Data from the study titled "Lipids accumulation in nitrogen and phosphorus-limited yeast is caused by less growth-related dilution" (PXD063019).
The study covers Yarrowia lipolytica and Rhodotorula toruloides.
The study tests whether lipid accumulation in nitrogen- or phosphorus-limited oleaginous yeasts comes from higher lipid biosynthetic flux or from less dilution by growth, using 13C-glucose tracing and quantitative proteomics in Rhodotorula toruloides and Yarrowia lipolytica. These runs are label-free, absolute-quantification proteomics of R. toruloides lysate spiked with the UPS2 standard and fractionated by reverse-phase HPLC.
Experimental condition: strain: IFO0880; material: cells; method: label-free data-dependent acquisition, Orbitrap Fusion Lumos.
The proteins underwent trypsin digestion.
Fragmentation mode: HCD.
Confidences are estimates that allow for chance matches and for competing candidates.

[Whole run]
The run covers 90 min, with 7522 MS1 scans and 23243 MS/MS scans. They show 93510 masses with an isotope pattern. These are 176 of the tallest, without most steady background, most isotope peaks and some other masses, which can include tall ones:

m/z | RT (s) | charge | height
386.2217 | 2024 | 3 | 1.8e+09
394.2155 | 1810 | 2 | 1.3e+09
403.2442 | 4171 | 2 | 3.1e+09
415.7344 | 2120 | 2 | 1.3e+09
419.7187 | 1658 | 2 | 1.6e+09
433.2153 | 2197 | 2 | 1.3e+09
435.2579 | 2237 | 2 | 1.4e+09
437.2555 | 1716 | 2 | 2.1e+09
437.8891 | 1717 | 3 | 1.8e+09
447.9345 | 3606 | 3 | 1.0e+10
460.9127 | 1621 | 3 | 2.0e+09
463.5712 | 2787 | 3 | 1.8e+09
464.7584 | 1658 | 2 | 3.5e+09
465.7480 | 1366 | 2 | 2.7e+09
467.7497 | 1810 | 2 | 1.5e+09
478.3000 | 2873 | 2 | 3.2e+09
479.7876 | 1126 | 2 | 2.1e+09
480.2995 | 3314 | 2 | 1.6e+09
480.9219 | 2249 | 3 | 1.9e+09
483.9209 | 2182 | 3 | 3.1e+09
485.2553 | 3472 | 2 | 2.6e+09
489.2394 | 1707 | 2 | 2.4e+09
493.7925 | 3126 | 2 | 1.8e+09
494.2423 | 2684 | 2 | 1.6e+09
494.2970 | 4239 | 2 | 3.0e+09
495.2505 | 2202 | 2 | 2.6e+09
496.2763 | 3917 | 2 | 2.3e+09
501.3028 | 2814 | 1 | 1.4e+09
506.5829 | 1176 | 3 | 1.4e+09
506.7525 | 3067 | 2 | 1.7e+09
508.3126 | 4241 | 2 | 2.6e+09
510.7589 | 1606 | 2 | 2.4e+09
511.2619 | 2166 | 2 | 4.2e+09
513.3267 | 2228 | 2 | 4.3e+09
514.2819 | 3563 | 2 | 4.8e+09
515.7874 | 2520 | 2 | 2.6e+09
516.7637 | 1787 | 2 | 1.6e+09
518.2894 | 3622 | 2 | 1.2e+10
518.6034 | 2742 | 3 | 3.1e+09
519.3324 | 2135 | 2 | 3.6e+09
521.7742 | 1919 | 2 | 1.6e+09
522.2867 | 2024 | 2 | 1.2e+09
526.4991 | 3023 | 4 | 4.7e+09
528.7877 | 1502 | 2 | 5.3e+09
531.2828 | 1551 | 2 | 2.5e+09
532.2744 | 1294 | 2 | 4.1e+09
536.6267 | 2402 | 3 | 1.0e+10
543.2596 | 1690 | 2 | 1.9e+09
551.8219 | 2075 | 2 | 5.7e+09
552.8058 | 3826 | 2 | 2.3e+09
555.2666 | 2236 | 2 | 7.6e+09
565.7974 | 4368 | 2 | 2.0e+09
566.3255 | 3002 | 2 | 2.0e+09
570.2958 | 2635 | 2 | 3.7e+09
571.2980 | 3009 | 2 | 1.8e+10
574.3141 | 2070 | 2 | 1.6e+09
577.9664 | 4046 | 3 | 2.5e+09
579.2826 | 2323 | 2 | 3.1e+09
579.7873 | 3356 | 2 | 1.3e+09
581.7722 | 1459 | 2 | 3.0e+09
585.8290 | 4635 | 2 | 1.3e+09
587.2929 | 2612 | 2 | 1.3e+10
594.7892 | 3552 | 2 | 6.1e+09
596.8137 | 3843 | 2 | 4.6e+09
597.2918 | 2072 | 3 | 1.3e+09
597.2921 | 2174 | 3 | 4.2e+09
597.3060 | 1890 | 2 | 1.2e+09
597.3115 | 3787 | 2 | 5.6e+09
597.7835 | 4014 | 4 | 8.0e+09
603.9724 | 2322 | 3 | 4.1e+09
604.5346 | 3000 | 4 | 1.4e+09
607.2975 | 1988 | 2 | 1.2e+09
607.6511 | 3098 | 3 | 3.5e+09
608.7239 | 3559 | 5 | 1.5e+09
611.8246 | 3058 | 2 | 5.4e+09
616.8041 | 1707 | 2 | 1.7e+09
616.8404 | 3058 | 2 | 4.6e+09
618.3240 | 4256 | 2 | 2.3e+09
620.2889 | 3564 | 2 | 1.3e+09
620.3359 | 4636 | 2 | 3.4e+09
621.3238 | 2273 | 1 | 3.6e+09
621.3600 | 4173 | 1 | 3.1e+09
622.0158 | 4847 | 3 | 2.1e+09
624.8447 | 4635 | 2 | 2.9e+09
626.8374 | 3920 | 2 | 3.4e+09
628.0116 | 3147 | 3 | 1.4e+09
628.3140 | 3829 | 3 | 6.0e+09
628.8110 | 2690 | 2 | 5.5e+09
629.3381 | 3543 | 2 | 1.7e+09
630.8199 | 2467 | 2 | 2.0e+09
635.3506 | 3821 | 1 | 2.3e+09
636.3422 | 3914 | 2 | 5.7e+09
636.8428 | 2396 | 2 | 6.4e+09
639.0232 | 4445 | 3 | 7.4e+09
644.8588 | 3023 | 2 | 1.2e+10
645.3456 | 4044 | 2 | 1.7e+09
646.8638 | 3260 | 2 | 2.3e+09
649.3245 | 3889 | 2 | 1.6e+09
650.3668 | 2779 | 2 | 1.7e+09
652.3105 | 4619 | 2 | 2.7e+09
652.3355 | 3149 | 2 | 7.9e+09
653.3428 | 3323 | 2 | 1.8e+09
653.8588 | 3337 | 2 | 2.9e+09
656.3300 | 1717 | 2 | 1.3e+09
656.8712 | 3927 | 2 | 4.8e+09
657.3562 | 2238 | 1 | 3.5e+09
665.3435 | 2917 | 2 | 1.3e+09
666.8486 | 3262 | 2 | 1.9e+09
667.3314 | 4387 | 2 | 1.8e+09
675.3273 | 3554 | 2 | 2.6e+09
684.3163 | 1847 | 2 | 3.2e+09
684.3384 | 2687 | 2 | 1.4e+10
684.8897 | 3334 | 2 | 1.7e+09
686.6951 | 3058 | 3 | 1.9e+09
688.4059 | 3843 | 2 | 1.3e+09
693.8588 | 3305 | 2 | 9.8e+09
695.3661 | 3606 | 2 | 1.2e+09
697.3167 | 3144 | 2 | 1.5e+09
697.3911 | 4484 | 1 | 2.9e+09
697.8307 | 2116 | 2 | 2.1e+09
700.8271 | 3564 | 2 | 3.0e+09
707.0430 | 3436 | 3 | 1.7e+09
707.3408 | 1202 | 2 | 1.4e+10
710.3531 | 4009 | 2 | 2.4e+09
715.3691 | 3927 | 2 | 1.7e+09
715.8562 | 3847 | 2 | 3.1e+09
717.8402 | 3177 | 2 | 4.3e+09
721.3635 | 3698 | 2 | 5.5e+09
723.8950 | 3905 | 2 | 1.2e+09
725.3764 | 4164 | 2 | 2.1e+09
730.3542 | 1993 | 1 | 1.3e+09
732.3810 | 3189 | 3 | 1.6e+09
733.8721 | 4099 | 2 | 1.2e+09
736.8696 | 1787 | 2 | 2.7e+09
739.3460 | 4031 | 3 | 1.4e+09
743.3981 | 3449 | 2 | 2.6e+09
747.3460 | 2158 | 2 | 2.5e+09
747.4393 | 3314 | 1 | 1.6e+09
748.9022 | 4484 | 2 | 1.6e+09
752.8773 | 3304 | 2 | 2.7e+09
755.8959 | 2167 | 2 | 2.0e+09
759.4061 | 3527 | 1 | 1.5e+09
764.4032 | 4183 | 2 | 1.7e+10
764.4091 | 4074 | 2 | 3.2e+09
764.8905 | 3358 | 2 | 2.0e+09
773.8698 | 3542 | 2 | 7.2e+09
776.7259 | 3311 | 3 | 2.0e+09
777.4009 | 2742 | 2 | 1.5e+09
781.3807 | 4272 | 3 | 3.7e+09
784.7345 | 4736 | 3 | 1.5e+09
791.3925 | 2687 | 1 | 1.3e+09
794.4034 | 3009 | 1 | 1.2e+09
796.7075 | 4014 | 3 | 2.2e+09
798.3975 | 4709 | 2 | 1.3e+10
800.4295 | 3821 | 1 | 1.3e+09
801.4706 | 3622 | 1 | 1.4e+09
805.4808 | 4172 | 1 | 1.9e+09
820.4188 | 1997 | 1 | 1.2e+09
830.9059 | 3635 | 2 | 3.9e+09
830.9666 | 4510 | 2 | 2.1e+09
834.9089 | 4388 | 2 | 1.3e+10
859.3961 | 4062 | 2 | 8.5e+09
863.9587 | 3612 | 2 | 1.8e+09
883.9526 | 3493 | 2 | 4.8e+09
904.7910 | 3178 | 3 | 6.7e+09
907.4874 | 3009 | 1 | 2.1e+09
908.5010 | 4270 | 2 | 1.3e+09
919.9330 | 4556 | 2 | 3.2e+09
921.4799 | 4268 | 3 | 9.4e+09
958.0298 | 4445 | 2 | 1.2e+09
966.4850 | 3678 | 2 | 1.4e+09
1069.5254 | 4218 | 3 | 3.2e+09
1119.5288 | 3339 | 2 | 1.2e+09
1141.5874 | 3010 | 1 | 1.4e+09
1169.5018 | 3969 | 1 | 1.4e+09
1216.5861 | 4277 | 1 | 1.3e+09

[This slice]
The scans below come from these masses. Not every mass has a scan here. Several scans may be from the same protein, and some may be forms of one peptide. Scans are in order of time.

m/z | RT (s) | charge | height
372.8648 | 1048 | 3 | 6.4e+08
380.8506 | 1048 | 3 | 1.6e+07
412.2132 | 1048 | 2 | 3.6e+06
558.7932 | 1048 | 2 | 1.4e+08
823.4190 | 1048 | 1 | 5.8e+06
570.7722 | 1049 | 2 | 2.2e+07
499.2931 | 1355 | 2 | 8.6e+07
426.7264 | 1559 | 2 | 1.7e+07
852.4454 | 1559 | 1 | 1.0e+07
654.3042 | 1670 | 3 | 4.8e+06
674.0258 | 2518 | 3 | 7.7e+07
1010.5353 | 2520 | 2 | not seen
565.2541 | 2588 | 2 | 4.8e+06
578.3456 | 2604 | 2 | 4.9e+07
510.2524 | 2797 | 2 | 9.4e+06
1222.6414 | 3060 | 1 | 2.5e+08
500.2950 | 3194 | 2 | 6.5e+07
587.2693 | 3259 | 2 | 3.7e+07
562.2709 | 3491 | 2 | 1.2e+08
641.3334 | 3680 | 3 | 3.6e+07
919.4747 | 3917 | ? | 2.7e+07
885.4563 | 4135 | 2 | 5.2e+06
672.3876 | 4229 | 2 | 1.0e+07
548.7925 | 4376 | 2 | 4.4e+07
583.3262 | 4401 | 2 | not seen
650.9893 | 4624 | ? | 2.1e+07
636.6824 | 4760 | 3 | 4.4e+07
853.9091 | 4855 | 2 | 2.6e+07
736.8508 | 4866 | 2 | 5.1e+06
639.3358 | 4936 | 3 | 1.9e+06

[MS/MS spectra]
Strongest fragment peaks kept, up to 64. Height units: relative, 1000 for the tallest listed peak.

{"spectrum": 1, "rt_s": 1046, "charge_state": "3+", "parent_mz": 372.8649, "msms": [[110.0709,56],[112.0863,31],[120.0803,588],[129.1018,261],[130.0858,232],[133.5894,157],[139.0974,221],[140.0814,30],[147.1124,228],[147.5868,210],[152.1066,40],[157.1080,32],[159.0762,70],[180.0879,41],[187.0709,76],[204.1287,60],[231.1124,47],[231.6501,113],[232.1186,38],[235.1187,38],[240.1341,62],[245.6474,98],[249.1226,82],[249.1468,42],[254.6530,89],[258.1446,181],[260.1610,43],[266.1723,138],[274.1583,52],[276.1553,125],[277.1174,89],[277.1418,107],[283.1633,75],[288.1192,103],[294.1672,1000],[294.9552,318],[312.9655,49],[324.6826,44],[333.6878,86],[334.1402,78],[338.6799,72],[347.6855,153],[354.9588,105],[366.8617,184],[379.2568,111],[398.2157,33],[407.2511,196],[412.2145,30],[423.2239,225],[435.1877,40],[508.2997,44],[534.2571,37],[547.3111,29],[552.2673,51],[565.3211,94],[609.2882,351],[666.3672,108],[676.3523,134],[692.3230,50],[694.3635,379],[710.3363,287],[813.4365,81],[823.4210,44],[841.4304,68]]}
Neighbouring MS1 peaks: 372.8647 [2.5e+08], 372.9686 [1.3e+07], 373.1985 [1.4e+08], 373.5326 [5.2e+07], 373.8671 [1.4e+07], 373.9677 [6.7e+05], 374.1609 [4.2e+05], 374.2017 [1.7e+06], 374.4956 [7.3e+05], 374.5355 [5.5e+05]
Fragment assignments: immonium H (110.07); immonium R-NH3 (112.09); immonium F (120.08); y(1)-H2O (129.10); y(1)-NH3 (130.09); y(1) (147.11); b(2)(2+) (147.59); int(TG) (159.08); int(GE) (187.07); b(3)(2+) (204.13); b(4)-H2O(2+) (245.65); int(EF-CO) (249.12); b(4)(2+) (254.65); y(2)-H2O (258.14); a(2) (266.17); b(5)-H2O(2+) (274.16); y(2) (276.16); int(EF) (277.12); b(2)-NH3 (277.14); b(5)(2+) (283.16); int(TGE) (288.12); b(2) (294.17); int(GEF) (334.14); b(6)-H2O(2+) (338.68); b(6)(2+) (347.69); p-H2O(3+) (366.86); a(3) (379.26); b(3) (407.25); y(7)(2+) (412.21); y(3) (423.22); int(TGEF) (435.19); b(4) (508.30); y(4)-H2O (534.26); b(5)-H2O (547.31); y(4) (552.27); b(5) (565.32); y(5) (609.29); a(6) (666.37); b(6)-H2O (676.35); y(6)-H2O (692.32); b(6) (694.36); y(6) (710.34); a(7) (813.44); y(7) (823.42); b(7) (841.43)
Top hit: RHLTGEFEK (confidence 0.99)
Source protein: GTP-binding nuclear protein (AAT19DRAFT_8534, A0A061AIQ2)

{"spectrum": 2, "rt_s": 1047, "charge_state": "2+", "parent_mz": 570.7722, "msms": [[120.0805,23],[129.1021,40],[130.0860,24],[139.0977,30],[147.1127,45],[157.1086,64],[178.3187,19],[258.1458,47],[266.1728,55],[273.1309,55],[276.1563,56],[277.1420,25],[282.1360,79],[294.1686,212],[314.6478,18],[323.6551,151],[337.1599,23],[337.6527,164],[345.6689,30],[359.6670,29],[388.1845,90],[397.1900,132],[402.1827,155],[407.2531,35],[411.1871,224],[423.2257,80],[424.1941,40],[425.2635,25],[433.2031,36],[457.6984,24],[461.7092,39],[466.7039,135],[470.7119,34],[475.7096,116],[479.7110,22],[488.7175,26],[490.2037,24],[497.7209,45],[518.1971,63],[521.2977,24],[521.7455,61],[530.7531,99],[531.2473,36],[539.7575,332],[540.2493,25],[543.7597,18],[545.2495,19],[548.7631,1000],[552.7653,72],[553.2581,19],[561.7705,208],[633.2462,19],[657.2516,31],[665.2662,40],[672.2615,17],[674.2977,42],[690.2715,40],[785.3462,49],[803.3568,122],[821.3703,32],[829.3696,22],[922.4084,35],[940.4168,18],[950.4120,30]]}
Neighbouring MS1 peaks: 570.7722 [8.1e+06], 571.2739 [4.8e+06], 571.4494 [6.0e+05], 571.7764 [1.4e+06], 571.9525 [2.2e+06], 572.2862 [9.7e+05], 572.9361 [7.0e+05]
Relative to scan 1, this peptide measures about 23.96 Da heavier. Shared peaks include that scan's b(2), b(3), y(1), y(2) and y(3). Moved by the same mass, divided by the ion's charge: that scan's b(6)(2+) to 359.67, y(5) to 633.25, y(7)(2+) to 424.19.
Fragment assignments: immonium F (120.08); y(1)-H2O (129.10); y(1)-NH3 (130.09); y(1) (147.11); y(2)-H2O (258.15); a(2) (266.17); y(2) (276.16); b(2)-NH3 (277.14); b(2) (294.17); b(6)(2+) (359.67); b(3) (407.25); y(3) (423.23); y(7)(2+) (424.19); b(7)(2+) (433.20); b(8)-H2O(2+) (488.72); b(8)(2+) (497.72); p-H2O(2+) (561.77); y(5) (633.25); y(7)-H2O (829.37)
Top hit: RHLTGEFEK and an aluminium ion in place of three protons (+23.958 Da), position not fixed by the fragments (confidence 0.90)
Source protein: GTP-binding nuclear protein (AAT19DRAFT_8534, A0A061AIQ2)

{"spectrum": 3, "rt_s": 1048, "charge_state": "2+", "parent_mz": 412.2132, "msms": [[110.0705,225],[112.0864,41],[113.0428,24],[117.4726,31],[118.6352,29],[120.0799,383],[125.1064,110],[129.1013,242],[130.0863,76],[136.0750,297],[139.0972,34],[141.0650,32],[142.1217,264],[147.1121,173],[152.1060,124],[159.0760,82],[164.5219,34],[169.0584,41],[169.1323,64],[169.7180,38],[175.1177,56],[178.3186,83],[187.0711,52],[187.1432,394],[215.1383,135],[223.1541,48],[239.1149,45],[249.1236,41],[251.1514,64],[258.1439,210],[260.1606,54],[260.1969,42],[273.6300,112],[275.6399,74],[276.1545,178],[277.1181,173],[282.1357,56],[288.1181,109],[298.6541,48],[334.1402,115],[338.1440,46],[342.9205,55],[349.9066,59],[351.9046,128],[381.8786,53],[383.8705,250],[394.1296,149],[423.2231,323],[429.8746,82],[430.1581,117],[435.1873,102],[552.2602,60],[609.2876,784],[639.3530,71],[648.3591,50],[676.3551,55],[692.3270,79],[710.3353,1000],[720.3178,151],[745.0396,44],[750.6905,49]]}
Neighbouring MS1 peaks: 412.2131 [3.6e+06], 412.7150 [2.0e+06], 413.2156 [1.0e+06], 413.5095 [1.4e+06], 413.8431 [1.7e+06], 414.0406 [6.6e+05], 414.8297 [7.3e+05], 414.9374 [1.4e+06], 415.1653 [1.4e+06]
Against scan 1, the neutral mass is about 293.16 Da lighter. The two peak together, so the shorter may have broken off the longer in the ion source. The peaks in common include that scan's y(1), y(2), y(3), y(4), y(5) and y(6). Moved by the same mass: that scan's b(4) to 215.14 (b(2) here).
Fragment assignments: immonium F (120.08); y(1)-H2O (129.10); y(1)-NH3 (130.09); int(TG-H2O) (141.07); y(1) (147.11); int(TG) (159.08); int(GE-H2O) (169.06); int(GE) (187.07); a(2) (187.14); b(2) (215.14); int(EF-CO) (249.12); y(2)-H2O (258.14); y(2) (276.15); int(EF) (277.12); int(TGE) (288.12); int(GEF) (334.14); y(3) (423.22); int(TGEF) (435.19); y(4) (552.26); y(5) (609.29); y(6)-H2O (692.33); y(6) (710.34)
Top hit: LTGEFEK (confidence 0.99)
Source protein: GTP-binding nuclear protein (AAT19DRAFT_8534, A0A061AIQ2)

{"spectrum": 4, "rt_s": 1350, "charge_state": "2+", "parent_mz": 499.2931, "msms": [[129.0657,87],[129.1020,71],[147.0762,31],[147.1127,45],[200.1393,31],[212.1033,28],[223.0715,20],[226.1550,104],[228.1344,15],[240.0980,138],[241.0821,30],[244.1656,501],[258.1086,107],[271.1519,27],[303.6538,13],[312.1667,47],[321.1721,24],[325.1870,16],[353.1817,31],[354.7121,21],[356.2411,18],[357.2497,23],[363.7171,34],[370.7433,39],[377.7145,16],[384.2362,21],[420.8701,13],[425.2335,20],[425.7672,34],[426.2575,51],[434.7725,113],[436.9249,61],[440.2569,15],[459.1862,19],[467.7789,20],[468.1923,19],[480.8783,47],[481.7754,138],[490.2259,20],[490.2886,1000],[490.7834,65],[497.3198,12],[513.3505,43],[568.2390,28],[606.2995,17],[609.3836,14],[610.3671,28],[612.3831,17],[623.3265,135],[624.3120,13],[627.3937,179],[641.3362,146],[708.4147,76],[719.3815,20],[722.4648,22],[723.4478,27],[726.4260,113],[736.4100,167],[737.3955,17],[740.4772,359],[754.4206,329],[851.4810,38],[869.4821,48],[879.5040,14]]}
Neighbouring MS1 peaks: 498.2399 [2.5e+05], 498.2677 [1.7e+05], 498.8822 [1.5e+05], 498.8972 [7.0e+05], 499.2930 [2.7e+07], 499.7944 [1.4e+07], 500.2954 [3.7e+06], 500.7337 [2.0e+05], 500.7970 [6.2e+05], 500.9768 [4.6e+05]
Fragment assignments: y(1)-H2O (129.10); y(1) (147.11); int(LN-CO) (200.14); y(2)-H2O (226.16); int(LN) (228.13); b(2)-H2O (240.10); b(2)-NH3 (241.08); y(2) (244.17); b(2) (258.11); int(NR) (271.15); b(5)-H2O(2+) (312.17); b(5)(2+) (321.17); b(3)-H2O (353.18); y(3) (357.25); y(6)(2+) (370.74); b(6)(2+) (377.71); int(LNR) (384.24); y(7)-NH3(2+) (426.26); y(7)(2+) (434.77); p-H2O(2+) (490.29); p-NH3(2+) (490.78); int(LNRI) (497.32); y(4) (513.35); y(5)-NH3 (610.37); b(5)-H2O (623.33); b(5)-NH3 (624.31); y(5) (627.39); b(5) (641.34); y(6)-NH3 (723.45); a(6) (726.43); b(6)-H2O (736.41); b(6)-NH3 (737.40); y(6) (740.48); b(6) (754.42); b(7) (851.48)
Top hit: EQLNRIPK (confidence 0.99)
Source protein: Vacuolar proton pump subunit B (RHTO0S_20e00298g, A0A061BL90)

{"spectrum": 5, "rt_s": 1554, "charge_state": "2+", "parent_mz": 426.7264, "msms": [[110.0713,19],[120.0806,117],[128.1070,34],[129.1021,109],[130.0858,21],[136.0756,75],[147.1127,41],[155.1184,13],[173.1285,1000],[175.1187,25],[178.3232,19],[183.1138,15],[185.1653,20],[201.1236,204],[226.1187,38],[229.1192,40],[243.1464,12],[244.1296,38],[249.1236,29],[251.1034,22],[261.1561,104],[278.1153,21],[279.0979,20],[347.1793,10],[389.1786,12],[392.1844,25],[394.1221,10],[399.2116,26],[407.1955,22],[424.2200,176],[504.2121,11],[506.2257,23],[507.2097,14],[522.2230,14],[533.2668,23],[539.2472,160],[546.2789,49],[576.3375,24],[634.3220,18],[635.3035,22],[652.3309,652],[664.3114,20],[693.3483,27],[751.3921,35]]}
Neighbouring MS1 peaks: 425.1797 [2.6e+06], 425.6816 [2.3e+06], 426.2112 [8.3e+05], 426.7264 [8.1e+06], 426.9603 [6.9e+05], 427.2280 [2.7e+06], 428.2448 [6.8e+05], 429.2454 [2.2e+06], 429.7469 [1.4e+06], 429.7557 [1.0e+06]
Fragment assignments: y(1)-H2O (129.10); y(1)-NH3 (130.09); immonium Y (136.08); y(1) (147.11); a(2) (173.13); b(2)-H2O (183.11); b(2) (201.12); int(ID) (229.12); y(2)-H2O (243.15); y(2)-NH3 (244.13); int(DY-CO) (251.10); y(2) (261.16); int(YN) (278.12); int(DY) (279.10); int(IDY) (392.18); y(3)-NH3 (407.20); y(3) (424.22); int(IDYN) (506.23); y(4)-NH3 (522.22); y(4) (539.25); y(5)-H2O (634.32); y(5)-NH3 (635.30); y(5) (652.33); y(6) (751.39)
Top hit: TVIDYNK (confidence 0.99)
Source protein: Putative ATP-binding cassette ABC transporter (FGENESH: predicted gene_6.318, A0A0K3CG85)

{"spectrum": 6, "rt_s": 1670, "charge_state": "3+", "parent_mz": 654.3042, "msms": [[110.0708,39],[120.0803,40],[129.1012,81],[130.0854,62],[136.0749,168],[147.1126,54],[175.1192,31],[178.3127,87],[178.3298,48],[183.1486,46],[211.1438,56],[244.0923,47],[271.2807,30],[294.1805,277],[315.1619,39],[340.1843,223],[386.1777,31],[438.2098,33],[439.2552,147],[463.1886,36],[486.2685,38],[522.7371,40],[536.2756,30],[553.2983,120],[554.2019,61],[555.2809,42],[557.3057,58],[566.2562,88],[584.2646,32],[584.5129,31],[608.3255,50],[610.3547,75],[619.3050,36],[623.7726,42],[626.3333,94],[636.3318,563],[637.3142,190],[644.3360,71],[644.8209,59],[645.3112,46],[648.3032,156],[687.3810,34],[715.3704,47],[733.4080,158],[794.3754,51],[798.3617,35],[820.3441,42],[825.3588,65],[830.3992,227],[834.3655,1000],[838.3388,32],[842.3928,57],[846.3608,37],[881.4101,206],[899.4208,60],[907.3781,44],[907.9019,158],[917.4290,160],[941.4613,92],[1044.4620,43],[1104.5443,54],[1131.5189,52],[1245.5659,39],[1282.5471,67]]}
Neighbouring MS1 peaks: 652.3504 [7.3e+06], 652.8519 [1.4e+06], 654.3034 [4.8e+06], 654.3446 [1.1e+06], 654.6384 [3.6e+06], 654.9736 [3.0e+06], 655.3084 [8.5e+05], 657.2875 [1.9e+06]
Fragment assignments: immonium F (120.08); y(1)-H2O (129.10); y(1)-NH3 (130.09); immonium Y (136.07); y(1) (147.11); y(2) (294.18); y(5)(2+) (340.18); int(DNR) (386.18); b(4) (486.27); y(8)(2+) (522.74); b(5) (557.31); y(9)(2+) (566.26); b(11)(2+) (584.26); y(10)(2+) (623.77); b(6)-H2O (626.33); b(6) (644.34); p-H2O(3+) (648.30); a(7) (687.38); b(7) (715.37); y(6) (794.38); b(15)-H2O(2+) (825.36); b(8) (830.40); b(15)(2+) (834.37); y(15)(2+) (846.36); y(7) (881.41); b(9)-H2O (899.42); b(16)(2+) (907.90); b(9) (917.43); y(8) (1044.46); y(9) (1131.52); b(12) (1282.55)
Top hit: RLSEASADSYSDNRDFK (confidence 0.99)
Source protein: Actin cytoskeleton organization protein (FGENESH: predicted gene_7.191, A0A0K3CHD2)

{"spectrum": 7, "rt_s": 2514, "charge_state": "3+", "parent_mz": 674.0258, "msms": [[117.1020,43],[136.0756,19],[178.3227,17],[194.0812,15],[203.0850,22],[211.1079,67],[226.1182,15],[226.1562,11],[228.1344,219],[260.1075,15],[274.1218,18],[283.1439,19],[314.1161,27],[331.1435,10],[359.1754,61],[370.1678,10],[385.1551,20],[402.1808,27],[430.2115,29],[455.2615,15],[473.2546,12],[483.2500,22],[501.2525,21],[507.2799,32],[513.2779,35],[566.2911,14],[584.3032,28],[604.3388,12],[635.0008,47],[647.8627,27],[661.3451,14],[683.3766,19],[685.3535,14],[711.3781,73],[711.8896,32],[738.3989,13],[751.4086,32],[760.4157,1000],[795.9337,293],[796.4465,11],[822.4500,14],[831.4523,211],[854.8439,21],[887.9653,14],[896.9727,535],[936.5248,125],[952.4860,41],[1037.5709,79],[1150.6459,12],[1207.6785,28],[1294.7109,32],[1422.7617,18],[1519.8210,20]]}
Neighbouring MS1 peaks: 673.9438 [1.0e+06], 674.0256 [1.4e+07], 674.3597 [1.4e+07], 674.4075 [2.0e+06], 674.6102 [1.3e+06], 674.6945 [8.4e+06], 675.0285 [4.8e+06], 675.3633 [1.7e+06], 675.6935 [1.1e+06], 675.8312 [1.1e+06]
Fragment assignments: int(MA) (203.09); b(2)-NH3 (211.11); int(APG) (226.12); int(PK) (226.16); b(2) (228.13); int(QM) (260.11); int(MAA) (274.12); int(QMA) (331.14); b(3) (359.18); int(QMAA) (402.18); b(4) (430.21); a(5) (473.25); b(5) (501.25); y(5) (513.28); y(12)(2+) (604.34); y(13)(2+) (647.86); y(14)(2+) (683.38); y(7) (711.38); y(15)(2+) (711.89); y(16)-H2O(2+) (751.41); y(16)(2+) (760.42); y(17)(2+) (795.93); y(8)-NH3 (822.45); y(19)-H2O(2+) (887.97); y(19)(2+) (896.97); y(9) (936.52); y(20)-NH3(2+) (952.49); y(10) (1037.57); y(12) (1207.68); y(13) (1294.71); y(15) (1422.76); y(16) (1519.82)
Top hit: VQMAAPGASGITPKPTPGPSR (confidence 0.99)
Source protein: Putative ATP-binding cassette ABC transporter (FGENESH: predicted gene_6.318, A0A0K3CG85)

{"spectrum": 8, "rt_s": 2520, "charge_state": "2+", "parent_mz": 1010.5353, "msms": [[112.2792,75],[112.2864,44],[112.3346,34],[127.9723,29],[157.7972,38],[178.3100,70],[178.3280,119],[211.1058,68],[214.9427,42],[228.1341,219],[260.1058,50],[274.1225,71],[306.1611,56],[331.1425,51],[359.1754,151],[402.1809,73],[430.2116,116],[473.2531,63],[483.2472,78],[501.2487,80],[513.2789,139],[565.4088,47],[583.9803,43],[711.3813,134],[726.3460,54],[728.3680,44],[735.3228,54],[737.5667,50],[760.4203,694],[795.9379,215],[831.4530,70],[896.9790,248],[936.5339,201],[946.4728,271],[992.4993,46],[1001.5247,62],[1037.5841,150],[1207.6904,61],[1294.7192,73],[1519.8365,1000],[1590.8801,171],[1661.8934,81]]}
Same neutral mass as scan 7, in a different charge state and at about the same time. Recurring here: scan 7's y(9), y(10), y(12), y(13), y(16), y(16)(2+), y(17)(2+) and y(19)(2+).
Fragment assignments: b(2)-NH3 (211.11); b(2) (228.13); int(QM) (260.11); int(MAA) (274.12); b(3) (359.18); int(QMAA) (402.18); b(4) (430.21); b(5)-H2O (483.25); b(5) (501.25); y(5) (513.28); y(7) (711.38); y(16)(2+) (760.42); y(17)(2+) (795.94); b(18)(2+) (831.45); y(19)(2+) (896.98); y(9) (936.53); p-H2O(2+) (1001.52); y(10) (1037.58); y(12) (1207.69); y(13) (1294.72); y(16) (1519.84); y(17) (1590.88); b(18) (1661.89)
Top hit: VQMAAPGASGITPKPTPGPSR (confidence 0.99)
Source protein: Putative ATP-binding cassette ABC transporter (FGENESH: predicted gene_6.318, A0A0K3CG85)

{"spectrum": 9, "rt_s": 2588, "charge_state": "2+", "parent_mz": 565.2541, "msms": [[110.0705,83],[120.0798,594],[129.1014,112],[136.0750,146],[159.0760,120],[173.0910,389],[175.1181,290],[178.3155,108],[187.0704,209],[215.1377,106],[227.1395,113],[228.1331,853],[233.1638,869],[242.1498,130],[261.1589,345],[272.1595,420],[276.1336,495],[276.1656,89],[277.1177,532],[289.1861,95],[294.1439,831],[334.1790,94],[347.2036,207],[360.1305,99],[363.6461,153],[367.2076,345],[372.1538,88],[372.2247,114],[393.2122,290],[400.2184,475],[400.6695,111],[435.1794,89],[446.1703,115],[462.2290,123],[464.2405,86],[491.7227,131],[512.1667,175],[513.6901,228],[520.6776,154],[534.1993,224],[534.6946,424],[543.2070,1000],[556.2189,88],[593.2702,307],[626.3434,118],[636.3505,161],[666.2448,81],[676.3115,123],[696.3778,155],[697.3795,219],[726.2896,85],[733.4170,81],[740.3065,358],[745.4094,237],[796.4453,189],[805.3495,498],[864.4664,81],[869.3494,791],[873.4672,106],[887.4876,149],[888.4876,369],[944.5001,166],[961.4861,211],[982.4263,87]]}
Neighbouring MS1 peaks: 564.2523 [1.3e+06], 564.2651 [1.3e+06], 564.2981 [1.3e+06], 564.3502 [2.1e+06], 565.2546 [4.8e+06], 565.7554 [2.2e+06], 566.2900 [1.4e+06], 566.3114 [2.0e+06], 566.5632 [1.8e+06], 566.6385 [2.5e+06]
Fragment assignments: immonium F (120.08); y(1) (175.12); a(2) (233.16); b(2) (261.16); y(2) (276.17); y(3) (347.20); y(7)(2+) (435.18); y(4) (462.23); y(8)(2+) (491.72); y(5) (593.27); y(6)-CH4SO (676.31); y(6) (740.31); y(7)-CH4SO (805.35); y(7) (869.35); y(8) (982.43)
Top hit: FLEM(ox)MDATR (confidence 0.95)
Source protein: Putative ATP-binding cassette ABC transporter (FGENESH: predicted gene_6.318, A0A0K3CG85)

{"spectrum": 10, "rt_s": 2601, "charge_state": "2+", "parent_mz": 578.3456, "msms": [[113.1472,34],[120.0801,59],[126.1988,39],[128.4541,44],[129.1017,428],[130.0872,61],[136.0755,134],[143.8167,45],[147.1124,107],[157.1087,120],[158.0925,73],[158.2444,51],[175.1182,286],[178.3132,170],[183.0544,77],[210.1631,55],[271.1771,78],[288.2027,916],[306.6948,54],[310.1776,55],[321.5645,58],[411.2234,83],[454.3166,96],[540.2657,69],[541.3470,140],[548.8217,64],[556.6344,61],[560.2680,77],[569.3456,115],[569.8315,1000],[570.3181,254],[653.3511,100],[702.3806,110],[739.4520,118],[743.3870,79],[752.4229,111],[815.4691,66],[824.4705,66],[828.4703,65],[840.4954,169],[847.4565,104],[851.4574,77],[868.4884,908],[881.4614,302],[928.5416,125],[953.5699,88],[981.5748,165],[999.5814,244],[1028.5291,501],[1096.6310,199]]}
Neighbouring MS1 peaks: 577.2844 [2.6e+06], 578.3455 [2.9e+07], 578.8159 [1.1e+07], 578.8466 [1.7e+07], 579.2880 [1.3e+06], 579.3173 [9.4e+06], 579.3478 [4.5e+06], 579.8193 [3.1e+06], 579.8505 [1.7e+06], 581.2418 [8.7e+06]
Fragment assignments: y(1)-H2O (157.11); y(1)-NH3 (158.09); y(1) (175.12); b(5)(2+) (271.18); y(2) (288.20); b(4) (454.32); b(5) (541.35); p-H2O(2+) (569.35); p-NH3(2+) (569.83); y(6) (702.38); b(7) (739.45); y(7) (815.47); a(8) (840.50); b(8)-NH3 (851.46); b(8) (868.49); y(8) (928.54); b(9) (981.57); y(9) (999.58)
Top hit: RALLSPTELR (confidence 0.99)
Source protein: Actin cytoskeleton organization protein (FGENESH: predicted gene_7.191, A0A0K3CHD2)
Apparently also in the isolation window: KFEVLETYK, charge 2, m/z 578.82; its peaks: y(1) (147.11); y(2) (310.18); y(3) (411.22); y(4) (540.27); y(5) (653.35); y(6) (752.42); b(7) (847.46); y(7) (881.46); y(8) (1028.53)

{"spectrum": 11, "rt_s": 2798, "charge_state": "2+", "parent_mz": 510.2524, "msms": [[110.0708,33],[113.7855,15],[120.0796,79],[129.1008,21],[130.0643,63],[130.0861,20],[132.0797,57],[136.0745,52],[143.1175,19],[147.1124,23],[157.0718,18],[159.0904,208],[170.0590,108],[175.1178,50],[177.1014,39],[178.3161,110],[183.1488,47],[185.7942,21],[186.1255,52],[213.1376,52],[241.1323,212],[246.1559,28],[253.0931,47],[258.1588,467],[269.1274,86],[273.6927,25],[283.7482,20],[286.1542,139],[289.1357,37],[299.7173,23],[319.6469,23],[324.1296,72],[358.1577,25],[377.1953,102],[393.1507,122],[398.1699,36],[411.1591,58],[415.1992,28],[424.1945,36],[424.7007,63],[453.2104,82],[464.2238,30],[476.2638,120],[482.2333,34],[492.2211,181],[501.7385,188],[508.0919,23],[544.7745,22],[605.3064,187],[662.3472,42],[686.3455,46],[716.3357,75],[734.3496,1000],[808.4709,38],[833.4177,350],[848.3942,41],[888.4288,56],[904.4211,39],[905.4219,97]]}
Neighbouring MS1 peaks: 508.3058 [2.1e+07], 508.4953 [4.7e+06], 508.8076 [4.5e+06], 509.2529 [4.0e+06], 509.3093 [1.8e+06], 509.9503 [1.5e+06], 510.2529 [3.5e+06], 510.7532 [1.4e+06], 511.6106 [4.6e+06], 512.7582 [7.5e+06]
Fragment assignments: immonium W (159.09); y(1) (175.12); y(2) (246.16); a(2) (258.16); b(2) (286.15); int(VEE) (358.16); y(3) (377.20); b(3) (415.20); y(4) (476.26); p-NH3(2+) (501.74); y(5) (605.31); y(6)-H2O (716.34); y(6) (734.35); y(7) (833.42)
Top hit: WVEEVMAR (confidence 0.99)
Source protein: Decapping nuclease (FGENESH: predicted gene_1.385, A0A0K3C4H9)

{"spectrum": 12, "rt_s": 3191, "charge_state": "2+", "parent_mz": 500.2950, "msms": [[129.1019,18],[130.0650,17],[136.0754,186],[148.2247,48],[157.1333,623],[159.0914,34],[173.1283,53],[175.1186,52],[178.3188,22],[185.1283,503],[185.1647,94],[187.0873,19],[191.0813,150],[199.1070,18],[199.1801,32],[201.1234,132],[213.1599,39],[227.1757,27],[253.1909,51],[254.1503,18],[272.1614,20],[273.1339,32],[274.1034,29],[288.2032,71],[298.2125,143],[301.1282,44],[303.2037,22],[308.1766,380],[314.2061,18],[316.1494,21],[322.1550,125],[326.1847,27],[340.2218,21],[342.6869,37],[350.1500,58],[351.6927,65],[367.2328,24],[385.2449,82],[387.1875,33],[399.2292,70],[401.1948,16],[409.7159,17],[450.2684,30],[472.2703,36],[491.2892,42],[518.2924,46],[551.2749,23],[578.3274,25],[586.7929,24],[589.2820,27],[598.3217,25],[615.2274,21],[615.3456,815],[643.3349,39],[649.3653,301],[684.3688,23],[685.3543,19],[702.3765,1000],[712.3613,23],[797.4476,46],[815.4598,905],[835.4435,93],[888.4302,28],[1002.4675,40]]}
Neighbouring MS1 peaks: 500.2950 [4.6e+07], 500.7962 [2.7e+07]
Relative to scan 10, this peptide measures about 156.10 Da lighter. Recurring here: that scan's y(1), y(2), y(6) and y(7). Moved by the same mass: scan 10's b(4) to 298.21 (b(3) here), b(5) to 385.24 (b(4) here).
Fragment assignments: a(2) (157.13); int(LS-CO) (173.13); y(1) (175.12); b(2) (185.13); int(PT) (199.11); int(LL-CO) (199.18); int(LS) (201.12); int(LL) (227.18); y(2) (288.20); b(3) (298.21); y(5)(2+) (308.18); int(LLS) (314.21); y(6)-H2O(2+) (342.69); y(6)(2+) (351.69); b(4)-H2O (367.23); b(4) (385.24); p-H2O(2+) (491.29); y(4) (518.29); y(5)-NH3 (598.32); y(5) (615.35); y(6)-H2O (684.37); y(6)-NH3 (685.35); y(6) (702.38); y(7)-H2O (797.45); y(7) (815.46)
Top hit: ALLSPTELR (confidence 0.99)
Source protein: Actin cytoskeleton organization protein (FGENESH: predicted gene_7.191, A0A0K3CHD2)

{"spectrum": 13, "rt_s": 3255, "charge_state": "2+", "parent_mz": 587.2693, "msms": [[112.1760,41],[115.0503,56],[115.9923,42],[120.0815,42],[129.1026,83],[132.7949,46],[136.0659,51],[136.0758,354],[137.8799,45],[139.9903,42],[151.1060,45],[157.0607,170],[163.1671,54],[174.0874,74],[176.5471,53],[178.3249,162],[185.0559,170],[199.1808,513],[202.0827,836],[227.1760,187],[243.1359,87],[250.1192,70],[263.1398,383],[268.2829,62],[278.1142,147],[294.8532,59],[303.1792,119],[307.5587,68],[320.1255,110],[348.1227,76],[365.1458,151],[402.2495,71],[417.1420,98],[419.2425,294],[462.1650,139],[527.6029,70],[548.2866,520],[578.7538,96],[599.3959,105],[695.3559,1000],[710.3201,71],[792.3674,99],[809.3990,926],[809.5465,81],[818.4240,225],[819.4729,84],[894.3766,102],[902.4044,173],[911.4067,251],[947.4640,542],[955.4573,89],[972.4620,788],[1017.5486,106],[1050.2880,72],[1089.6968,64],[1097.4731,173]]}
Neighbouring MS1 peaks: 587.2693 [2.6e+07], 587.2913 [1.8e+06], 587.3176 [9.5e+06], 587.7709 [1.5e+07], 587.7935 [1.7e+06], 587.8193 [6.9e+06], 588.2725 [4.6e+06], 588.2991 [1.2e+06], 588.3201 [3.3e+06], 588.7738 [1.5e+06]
Fragment assignments: immonium F (120.08); immonium Y (136.08); a(2) (174.09); b(2)-NH3 (185.06); b(2) (202.08); int(NY-CO) (250.12); y(2) (263.14); int(NY) (278.11); b(3)-NH3 (348.12); b(3) (365.15); y(3) (419.24); b(4)-NH3 (462.17); y(4) (548.29); p-NH3(2+) (578.75); y(5) (695.36); y(6)-NH3 (792.37); y(6) (809.40); b(7)-NH3 (894.38); b(7) (911.41); y(7) (972.46)
Top hit: SNYNFERPF (confidence 0.99)
Source protein: GTP-binding nuclear protein (AAT19DRAFT_8534, A0A061AIQ2)

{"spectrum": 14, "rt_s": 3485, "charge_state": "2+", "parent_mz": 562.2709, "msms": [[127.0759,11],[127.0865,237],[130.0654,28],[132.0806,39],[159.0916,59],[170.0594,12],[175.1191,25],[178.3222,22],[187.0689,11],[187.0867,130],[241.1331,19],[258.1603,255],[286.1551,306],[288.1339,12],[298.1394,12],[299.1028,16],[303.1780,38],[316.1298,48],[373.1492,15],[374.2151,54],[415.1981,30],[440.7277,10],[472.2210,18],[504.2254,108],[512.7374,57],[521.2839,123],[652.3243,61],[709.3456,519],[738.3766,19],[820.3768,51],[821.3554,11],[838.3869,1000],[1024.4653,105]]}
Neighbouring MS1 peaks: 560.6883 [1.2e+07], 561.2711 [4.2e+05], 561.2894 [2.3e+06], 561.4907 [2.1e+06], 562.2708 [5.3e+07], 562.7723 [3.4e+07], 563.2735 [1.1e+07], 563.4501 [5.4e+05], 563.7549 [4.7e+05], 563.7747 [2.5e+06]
Fragment assignments: immonium W (159.09); y(1) (175.12); a(2) (258.16); b(2) (286.16); int(WE-CO) (288.13); y(3) (303.18); int(WE) (316.13); int(WEG) (373.15); y(4) (374.22); b(3) (415.20); b(4) (472.22); y(9)-NH3(2+) (504.23); y(9)(2+) (512.74); y(5) (521.28); y(6) (652.32); y(7) (709.35); y(8)-H2O (820.38); y(8) (838.39); y(9) (1024.47)
Top hit: VWEGMFAGAR (confidence 0.99)
Source protein: Ubiquitin-like domain-containing protein (FGENESH: predicted gene_18.84, A0A0K3CS56)

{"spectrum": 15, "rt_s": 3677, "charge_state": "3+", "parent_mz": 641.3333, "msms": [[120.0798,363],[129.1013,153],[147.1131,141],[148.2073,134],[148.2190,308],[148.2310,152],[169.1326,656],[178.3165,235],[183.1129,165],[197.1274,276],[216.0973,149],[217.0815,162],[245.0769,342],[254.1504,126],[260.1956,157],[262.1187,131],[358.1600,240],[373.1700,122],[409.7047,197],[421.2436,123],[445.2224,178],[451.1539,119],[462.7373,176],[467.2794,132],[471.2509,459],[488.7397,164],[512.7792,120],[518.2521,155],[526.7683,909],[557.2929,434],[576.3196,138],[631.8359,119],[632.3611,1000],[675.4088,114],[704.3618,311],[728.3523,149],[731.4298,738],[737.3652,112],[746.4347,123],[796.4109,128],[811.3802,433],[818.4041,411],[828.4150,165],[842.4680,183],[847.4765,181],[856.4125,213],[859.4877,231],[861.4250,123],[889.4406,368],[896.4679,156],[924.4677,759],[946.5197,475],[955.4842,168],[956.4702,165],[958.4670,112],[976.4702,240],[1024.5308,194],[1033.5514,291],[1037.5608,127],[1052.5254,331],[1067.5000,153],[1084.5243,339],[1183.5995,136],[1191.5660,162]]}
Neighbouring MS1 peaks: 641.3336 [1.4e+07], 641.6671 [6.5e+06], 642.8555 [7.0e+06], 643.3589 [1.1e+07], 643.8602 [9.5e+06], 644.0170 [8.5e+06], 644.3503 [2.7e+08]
Fragment assignments: immonium F (120.08); y(1)-H2O (129.10); y(1) (147.11); y(2) (260.20); b(3) (373.17); b(7)(2+) (409.70); y(8)-H2O(2+) (421.24); b(8)(2+) (445.22); b(9)(2+) (488.74); b(5) (557.29); y(6) (632.36); b(6) (704.36); y(7) (731.43); b(7) (818.40); y(8)-NH3 (842.47); y(8) (859.49); b(8) (889.44); y(9) (946.52); b(9)-H2O (958.47); b(9) (976.47); y(10) (1033.55); b(11) (1191.57)
Top hit: KDEALFNASSQVSDAVLK (confidence 0.99)
Source protein: Origin recognition complex subunit 1 (FGENESH: predicted gene_7.104, A0A0K3CFZ7)

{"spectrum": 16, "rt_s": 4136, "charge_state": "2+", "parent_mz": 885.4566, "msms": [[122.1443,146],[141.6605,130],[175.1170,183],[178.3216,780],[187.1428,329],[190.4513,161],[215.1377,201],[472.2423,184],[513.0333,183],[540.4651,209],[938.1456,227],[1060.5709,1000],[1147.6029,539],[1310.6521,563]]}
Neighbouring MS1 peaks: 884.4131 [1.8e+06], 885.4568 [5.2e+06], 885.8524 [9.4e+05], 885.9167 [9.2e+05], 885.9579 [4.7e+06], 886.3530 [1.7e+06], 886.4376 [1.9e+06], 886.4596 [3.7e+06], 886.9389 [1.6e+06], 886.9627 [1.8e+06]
Fragment assignments: y(1) (175.12); a(2) (187.14); b(2) (215.14); y(10) (1060.57); y(11) (1147.60)
Top hit: TISSAYSPVLSFTGSPR (confidence 0.90)
Source protein: Putative ATP-binding cassette ABC transporter (FGENESH: predicted gene_6.318, A0A0K3CG85)

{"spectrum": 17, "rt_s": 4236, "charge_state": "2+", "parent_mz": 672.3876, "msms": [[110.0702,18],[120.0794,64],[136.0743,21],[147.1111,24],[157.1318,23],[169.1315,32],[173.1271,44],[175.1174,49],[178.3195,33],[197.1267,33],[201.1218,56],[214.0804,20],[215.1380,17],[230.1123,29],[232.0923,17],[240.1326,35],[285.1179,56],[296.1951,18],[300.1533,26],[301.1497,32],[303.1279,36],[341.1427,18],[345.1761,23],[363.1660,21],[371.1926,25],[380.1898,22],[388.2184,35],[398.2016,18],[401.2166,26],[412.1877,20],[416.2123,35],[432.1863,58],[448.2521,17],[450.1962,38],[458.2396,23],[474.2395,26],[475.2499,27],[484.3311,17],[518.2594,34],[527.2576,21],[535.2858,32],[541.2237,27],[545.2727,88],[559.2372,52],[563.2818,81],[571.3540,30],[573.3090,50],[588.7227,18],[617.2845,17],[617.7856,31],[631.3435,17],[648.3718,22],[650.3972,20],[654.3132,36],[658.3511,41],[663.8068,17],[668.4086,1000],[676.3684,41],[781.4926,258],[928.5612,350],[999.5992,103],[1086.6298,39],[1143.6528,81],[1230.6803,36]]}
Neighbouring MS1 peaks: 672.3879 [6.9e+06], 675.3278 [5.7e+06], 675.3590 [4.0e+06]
Fragment assignments: immonium F (120.08); int(PV-CO) (169.13); a(2) (173.13); y(1) (175.12); int(PV) (197.13); b(2) (201.12); int(SGS-H2O) (214.08); int(SGS) (232.09); b(3)-H2O (240.13); int(SGSA) (303.13); b(4) (345.18); int(GSAF) (363.17); a(5) (388.22); b(5)-H2O (398.20); b(5) (416.21); a(6) (535.29); b(6)-H2O (545.27); b(6) (563.28); y(5) (571.35); a(7) (648.37); y(6)-H2O (650.40); b(7)-H2O (658.35); y(6) (668.41); b(7) (676.37); y(7) (781.49); y(8) (928.56); y(9) (999.60); y(10) (1086.63); y(11) (1143.65); y(12) (1230.68)
Top hit: LSGSAFLPSPVIR (confidence 0.99)
Source protein: Putative ATP-binding cassette ABC transporter (FGENESH: predicted gene_6.318, A0A0K3CG85)

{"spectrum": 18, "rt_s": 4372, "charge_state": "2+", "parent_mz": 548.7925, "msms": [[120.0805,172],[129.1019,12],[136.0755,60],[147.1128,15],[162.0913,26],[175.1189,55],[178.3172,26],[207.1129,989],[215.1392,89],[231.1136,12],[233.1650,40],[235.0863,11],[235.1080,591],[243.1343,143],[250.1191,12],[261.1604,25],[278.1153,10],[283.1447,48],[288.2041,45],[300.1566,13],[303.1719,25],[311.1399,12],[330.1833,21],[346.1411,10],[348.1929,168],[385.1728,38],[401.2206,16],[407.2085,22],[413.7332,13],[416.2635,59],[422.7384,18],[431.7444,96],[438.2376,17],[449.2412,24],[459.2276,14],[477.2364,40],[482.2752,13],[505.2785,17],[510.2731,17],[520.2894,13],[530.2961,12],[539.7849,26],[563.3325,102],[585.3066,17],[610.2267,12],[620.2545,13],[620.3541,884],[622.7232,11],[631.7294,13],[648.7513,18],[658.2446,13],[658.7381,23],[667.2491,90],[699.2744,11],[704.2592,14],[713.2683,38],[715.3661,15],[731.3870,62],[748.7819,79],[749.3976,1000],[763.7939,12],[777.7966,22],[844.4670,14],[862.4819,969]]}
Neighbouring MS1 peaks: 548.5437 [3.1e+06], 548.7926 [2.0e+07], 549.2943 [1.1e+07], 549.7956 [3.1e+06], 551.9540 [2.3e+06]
Fragment assignments: immonium F (120.08); y(1) (175.12); a(2) (207.11); int(LE-CO) (215.14); int(FL-CO) (233.17); b(2) (235.11); int(LE) (243.13); int(FL) (261.16); y(2) (288.20); int(LEG) (300.16); b(3)-H2O (330.18); b(3) (348.19); y(3) (416.26); y(7)-H2O(2+) (422.74); y(7)(2+) (431.74); a(4) (449.24); b(4)-H2O (459.23); b(4) (477.24); y(8)(2+) (505.28); p-H2O(2+) (539.78); y(4) (563.33); y(5) (620.35); y(6)-H2O (731.39); y(6) (749.40); y(7)-H2O (844.47); y(7) (862.48)
Top hit: SFLEGFQLR (confidence 0.99)
Source protein: Putative ATP-binding cassette ABC transporter (FGENESH: predicted gene_6.318, A0A0K3CG85)

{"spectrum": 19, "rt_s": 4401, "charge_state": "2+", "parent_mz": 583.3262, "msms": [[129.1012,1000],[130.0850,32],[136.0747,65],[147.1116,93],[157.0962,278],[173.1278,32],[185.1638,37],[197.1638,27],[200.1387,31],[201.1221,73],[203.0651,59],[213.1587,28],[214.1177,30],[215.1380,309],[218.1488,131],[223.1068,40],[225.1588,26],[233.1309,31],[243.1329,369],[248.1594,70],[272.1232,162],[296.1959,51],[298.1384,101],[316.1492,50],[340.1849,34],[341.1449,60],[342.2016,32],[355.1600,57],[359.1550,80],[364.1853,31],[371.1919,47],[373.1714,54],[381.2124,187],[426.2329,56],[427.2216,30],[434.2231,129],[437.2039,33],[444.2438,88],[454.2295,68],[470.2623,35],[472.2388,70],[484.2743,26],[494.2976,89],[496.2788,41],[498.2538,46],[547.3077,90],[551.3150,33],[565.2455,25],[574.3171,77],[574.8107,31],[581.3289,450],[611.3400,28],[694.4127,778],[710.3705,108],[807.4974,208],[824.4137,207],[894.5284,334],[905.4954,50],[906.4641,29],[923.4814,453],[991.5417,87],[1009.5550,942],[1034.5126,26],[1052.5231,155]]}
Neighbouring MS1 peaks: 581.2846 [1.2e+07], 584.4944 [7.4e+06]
Fragment assignments: a(2) (129.10); y(1)-NH3 (130.09); immonium Y (136.07); y(1) (147.11); b(2) (157.10); y(2)-H2O (200.14); y(2)-NH3 (201.12); int(DS) (203.07); y(2) (218.15); b(3) (272.12); int(DSL-H2O) (298.14); int(DSL) (316.15); b(4)-H2O (341.14); b(4) (359.16); y(3)-NH3 (364.19); y(3) (381.21); a(5) (444.24); b(5)-H2O (454.23); b(5) (472.24); y(4) (494.30); y(9)-H2O(2+) (496.28); p-H2O(2+) (574.32); p-NH3(2+) (574.81); y(5) (581.33); y(6) (694.41); y(7) (807.50); y(8) (894.53); y(9)-H2O (991.54); y(9) (1009.56)
Top hit: GVDSLLSLYAK (confidence 0.99)
Source protein: BY PROTMAP: gi|342319585|gb|EGU11532.1| putative Chromatin remodeling complex subunit Arp5 [Rhodotorula glutinis ATCC 204091] (FGENESH: predicted gene_6.52, A0A0K3CC32)

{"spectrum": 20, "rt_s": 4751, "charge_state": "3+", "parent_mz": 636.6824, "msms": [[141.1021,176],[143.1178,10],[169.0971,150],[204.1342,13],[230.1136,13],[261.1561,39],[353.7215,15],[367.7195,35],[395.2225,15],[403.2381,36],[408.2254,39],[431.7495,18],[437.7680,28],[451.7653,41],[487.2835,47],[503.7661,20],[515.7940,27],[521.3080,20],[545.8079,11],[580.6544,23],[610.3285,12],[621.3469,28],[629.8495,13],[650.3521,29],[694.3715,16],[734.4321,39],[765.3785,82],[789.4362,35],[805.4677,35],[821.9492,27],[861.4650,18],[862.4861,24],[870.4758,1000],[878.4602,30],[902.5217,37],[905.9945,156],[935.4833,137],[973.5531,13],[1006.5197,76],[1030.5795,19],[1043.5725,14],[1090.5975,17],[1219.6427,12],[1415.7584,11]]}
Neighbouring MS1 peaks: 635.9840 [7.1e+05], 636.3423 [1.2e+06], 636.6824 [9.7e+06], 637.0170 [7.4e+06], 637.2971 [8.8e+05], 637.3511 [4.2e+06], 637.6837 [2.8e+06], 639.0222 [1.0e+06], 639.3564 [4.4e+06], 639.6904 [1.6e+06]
Fragment assignments: a(2) (141.10); b(2) (169.10); y(2) (204.13); y(3) (261.16); b(9)(2+) (395.22); y(4) (408.23); b(10)(2+) (451.77); b(11)(2+) (487.28); y(10)(2+) (503.77); b(12)(2+) (515.79); y(5) (521.31); y(18)(3+) (580.65); b(14)(2+) (629.85); y(6) (650.35); b(15)(2+) (694.37); y(7) (765.38); b(9) (789.44); y(17)(2+) (821.95); y(18)-H2O(2+) (861.47); y(18)(2+) (870.48); y(8) (878.46); b(10) (902.52); y(19)(2+) (905.99); y(9) (935.48); b(11) (973.55); y(10) (1006.52); b(12) (1030.58); y(15) (1415.76)
Top hit: PAPARPAAGLAGLDELFGGK (confidence 0.99)
Source protein: FGENESH: predicted gene_3.601 protein (FGENESH: predicted gene_3.601, A0A0K3C9A0)

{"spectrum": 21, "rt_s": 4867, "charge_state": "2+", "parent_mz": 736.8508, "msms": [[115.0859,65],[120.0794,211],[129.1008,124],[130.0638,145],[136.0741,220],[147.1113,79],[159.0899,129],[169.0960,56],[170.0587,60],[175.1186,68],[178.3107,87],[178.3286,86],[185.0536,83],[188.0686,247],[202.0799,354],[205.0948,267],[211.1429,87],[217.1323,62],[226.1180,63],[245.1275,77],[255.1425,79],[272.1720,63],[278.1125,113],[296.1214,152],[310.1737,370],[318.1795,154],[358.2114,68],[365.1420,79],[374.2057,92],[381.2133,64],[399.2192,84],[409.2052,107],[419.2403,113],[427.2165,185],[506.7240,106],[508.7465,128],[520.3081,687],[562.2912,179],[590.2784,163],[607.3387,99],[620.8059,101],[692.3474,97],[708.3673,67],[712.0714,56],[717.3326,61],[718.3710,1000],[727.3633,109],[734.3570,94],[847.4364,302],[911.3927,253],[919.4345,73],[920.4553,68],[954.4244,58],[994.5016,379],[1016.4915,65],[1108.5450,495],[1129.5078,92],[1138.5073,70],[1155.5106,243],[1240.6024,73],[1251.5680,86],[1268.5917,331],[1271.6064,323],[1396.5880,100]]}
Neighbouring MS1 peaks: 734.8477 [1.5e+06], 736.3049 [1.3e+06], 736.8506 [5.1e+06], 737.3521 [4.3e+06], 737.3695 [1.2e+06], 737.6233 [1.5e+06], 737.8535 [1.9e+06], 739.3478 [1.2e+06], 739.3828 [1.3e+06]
Relative to scan 13, this peptide measures about 299.16 Da heavier. The peaks in common include that scan's b(2), b(3) and b(7). Moved by the same mass: scan 13's y(2) to 562.29 (y(4) here), y(4) to 847.44 (y(6) here), y(5) to 994.50 (y(7) here), y(6) to 1108.55 (y(8) here), y(7) to 1271.61 (y(9) here).
Fragment assignments: immonium F (120.08); immonium Y (136.07); immonium W (159.09); b(2)-NH3 (185.05); b(2) (202.08); y(1) (205.09); int(PF-CO) (217.13); int(PF) (245.13); int(NY) (278.11); y(2) (318.18); int(PFL) (358.21); b(3) (365.14); y(4) (562.29); y(6) (847.44); b(7) (911.39); y(7) (994.50); y(8) (1108.55); b(9) (1155.51); a(10) (1240.60); b(10)-NH3 (1251.57); b(10) (1268.59); y(9) (1271.61)
Top hit: SNYNFERPFLW (confidence 0.99)
Source protein: GTP-binding nuclear protein (AAT19DRAFT_8534, A0A061AIQ2)

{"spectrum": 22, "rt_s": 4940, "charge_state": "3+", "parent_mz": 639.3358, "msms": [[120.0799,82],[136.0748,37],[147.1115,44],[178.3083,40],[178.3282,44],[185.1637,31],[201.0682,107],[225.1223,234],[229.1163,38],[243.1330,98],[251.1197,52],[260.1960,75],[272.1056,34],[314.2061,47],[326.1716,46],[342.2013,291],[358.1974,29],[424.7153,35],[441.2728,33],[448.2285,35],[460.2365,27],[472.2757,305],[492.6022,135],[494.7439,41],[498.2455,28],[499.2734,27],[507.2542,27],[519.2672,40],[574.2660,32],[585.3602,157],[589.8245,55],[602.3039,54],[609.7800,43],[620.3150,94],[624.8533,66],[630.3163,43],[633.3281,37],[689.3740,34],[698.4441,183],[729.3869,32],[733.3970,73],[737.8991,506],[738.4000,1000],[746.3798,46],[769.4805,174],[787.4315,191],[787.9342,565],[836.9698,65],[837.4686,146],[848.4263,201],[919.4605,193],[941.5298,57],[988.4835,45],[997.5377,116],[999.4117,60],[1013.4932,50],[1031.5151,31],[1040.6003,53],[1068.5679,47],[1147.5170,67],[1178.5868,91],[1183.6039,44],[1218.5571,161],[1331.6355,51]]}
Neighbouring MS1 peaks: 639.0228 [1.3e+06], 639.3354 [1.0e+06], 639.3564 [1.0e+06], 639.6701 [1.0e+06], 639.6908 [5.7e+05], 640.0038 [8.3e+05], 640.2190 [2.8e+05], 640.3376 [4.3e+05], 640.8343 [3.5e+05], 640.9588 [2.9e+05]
Fragment assignments: immonium Y (136.07); y(1) (147.11); y(2) (260.20); int(LPD) (326.17); y(3)-NH3 (358.20); b(7)(2+) (424.72); b(3) (448.23); b(8)(2+) (460.24); y(4) (472.28); y(8)(2+) (499.27); b(4) (519.27); b(9)(2+) (574.27); y(5) (585.36); b(5)-H2O (602.30); b(10)(2+) (609.78); b(5) (620.32); p-H2O(3+) (633.33); y(6) (698.44); b(6) (733.40); y(7) (769.48); b(7) (848.43); b(8) (919.46); y(8) (997.54); y(9) (1068.57); b(9) (1147.52); y(10) (1183.60); b(10) (1218.56); b(11) (1331.64)
Top hit: RYQATLDAC(nem)ALLPDLK (confidence 0.99)
Source protein: Putative ATP-binding cassette ABC transporter (FGENESH: predicted gene_6.318, A0A0K3CG85)

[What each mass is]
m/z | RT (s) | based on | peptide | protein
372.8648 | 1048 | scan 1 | RHLTGEFEK | GTP-binding nuclear protein (A0A061AIQ2)
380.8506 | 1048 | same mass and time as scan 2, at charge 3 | RHLTGEFEK + an aluminium ion in place of three protons (+23.958 Da) (site open) | GTP-binding nuclear protein (A0A061AIQ2)
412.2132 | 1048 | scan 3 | LTGEFEK | GTP-binding nuclear protein (A0A061AIQ2)
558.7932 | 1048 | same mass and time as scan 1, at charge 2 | RHLTGEFEK | GTP-binding nuclear protein (A0A061AIQ2)
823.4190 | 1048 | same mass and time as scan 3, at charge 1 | LTGEFEK | GTP-binding nuclear protein (A0A061AIQ2)
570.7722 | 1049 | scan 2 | RHLTGEFEK + an aluminium ion in place of three protons (+23.958 Da) (site open) | GTP-binding nuclear protein (A0A061AIQ2)
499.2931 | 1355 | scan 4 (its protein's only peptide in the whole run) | EQLNRIPK | Vacuolar proton pump subunit B (A0A061BL90) (rests on one peptide)
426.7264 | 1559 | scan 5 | TVIDYNK | Putative ATP-binding cassette ABC transporter (A0A0K3CG85)
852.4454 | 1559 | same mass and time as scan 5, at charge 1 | TVIDYNK | Putative ATP-binding cassette ABC transporter (A0A0K3CG85)
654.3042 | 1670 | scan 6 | RLSEASADSYSDNRDFK | Actin cytoskeleton organization protein (A0A0K3CHD2)
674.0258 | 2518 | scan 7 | VQMAAPGASGITPKPTPGPSR | Putative ATP-binding cassette ABC transporter (A0A0K3CG85)
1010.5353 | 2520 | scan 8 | VQMAAPGASGITPKPTPGPSR | Putative ATP-binding cassette ABC transporter (A0A0K3CG85)
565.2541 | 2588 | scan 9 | FLEM(ox)MDATR | Putative ATP-binding cassette ABC transporter (A0A0K3CG85)
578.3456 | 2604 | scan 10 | RALLSPTELR | Actin cytoskeleton organization protein (A0A0K3CHD2)
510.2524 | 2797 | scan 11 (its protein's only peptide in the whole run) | WVEEVMAR | Decapping nuclease (A0A0K3C4H9) (rests on one peptide)
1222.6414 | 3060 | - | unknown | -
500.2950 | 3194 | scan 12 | ALLSPTELR | Actin cytoskeleton organization protein (A0A0K3CHD2)
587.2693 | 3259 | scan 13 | SNYNFERPF | GTP-binding nuclear protein (A0A061AIQ2)
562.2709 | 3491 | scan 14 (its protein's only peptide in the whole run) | VWEGMFAGAR | Ubiquitin-like domain-containing protein (A0A0K3CS56) (rests on one peptide)
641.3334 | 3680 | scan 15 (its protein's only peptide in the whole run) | KDEALFNASSQVSDAVLK | Origin recognition complex subunit 1 (A0A0K3CFZ7) (rests on one peptide)
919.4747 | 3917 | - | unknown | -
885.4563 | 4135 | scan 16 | TISSAYSPVLSFTGSPR | Putative ATP-binding cassette ABC transporter (A0A0K3CG85)
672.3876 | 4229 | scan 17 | LSGSAFLPSPVIR | Putative ATP-binding cassette ABC transporter (A0A0K3CG85)
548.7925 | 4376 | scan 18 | SFLEGFQLR | Putative ATP-binding cassette ABC transporter (A0A0K3CG85)
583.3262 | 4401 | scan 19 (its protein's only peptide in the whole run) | GVDSLLSLYAK | BY PROTMAP: gi|342319585|gb|EGU11532.1| putative Chromatin remodeling complex subunit Arp5 [Rhodotorula glutinis ATCC 204091] (A0A0K3CC32) (rests on one peptide)
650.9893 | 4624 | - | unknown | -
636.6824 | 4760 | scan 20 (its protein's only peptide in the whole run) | PAPARPAAGLAGLDELFGGK | FGENESH: predicted gene_3.601 protein (A0A0K3C9A0) (rests on one peptide)
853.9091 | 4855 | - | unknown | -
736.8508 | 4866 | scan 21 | SNYNFERPFLW | GTP-binding nuclear protein (A0A061AIQ2)
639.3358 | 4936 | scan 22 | RYQATLDAC(nem)ALLPDLK | Putative ATP-binding cassette ABC transporter (A0A0K3CG85)

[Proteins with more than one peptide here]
- Scans 1, 2, 3, 13 and 21: 4 peptides of GTP-binding nuclear protein (AAT19DRAFT_8534, A0A061AIQ2). These scans cover residues 29-37 and 153-163 of its 217 residues.
- Scans 5, 7, 8, 9, 16, 17, 18 and 22: 7 peptides of Putative ATP-binding cassette ABC transporter (FGENESH: predicted gene_6.318, A0A0K3CG85). These scans cover residues 340-348, 678-686, 856-868, 909-924, 1586-1606, 1707-1713 and 1974-1990 of its 2179 residues.
- Scans 6, 10 and 12: 3 peptides of Actin cytoskeleton organization protein (FGENESH: predicted gene_7.191, A0A0K3CHD2). These scans cover residues 16-25 and 706-722 of its 951 residues.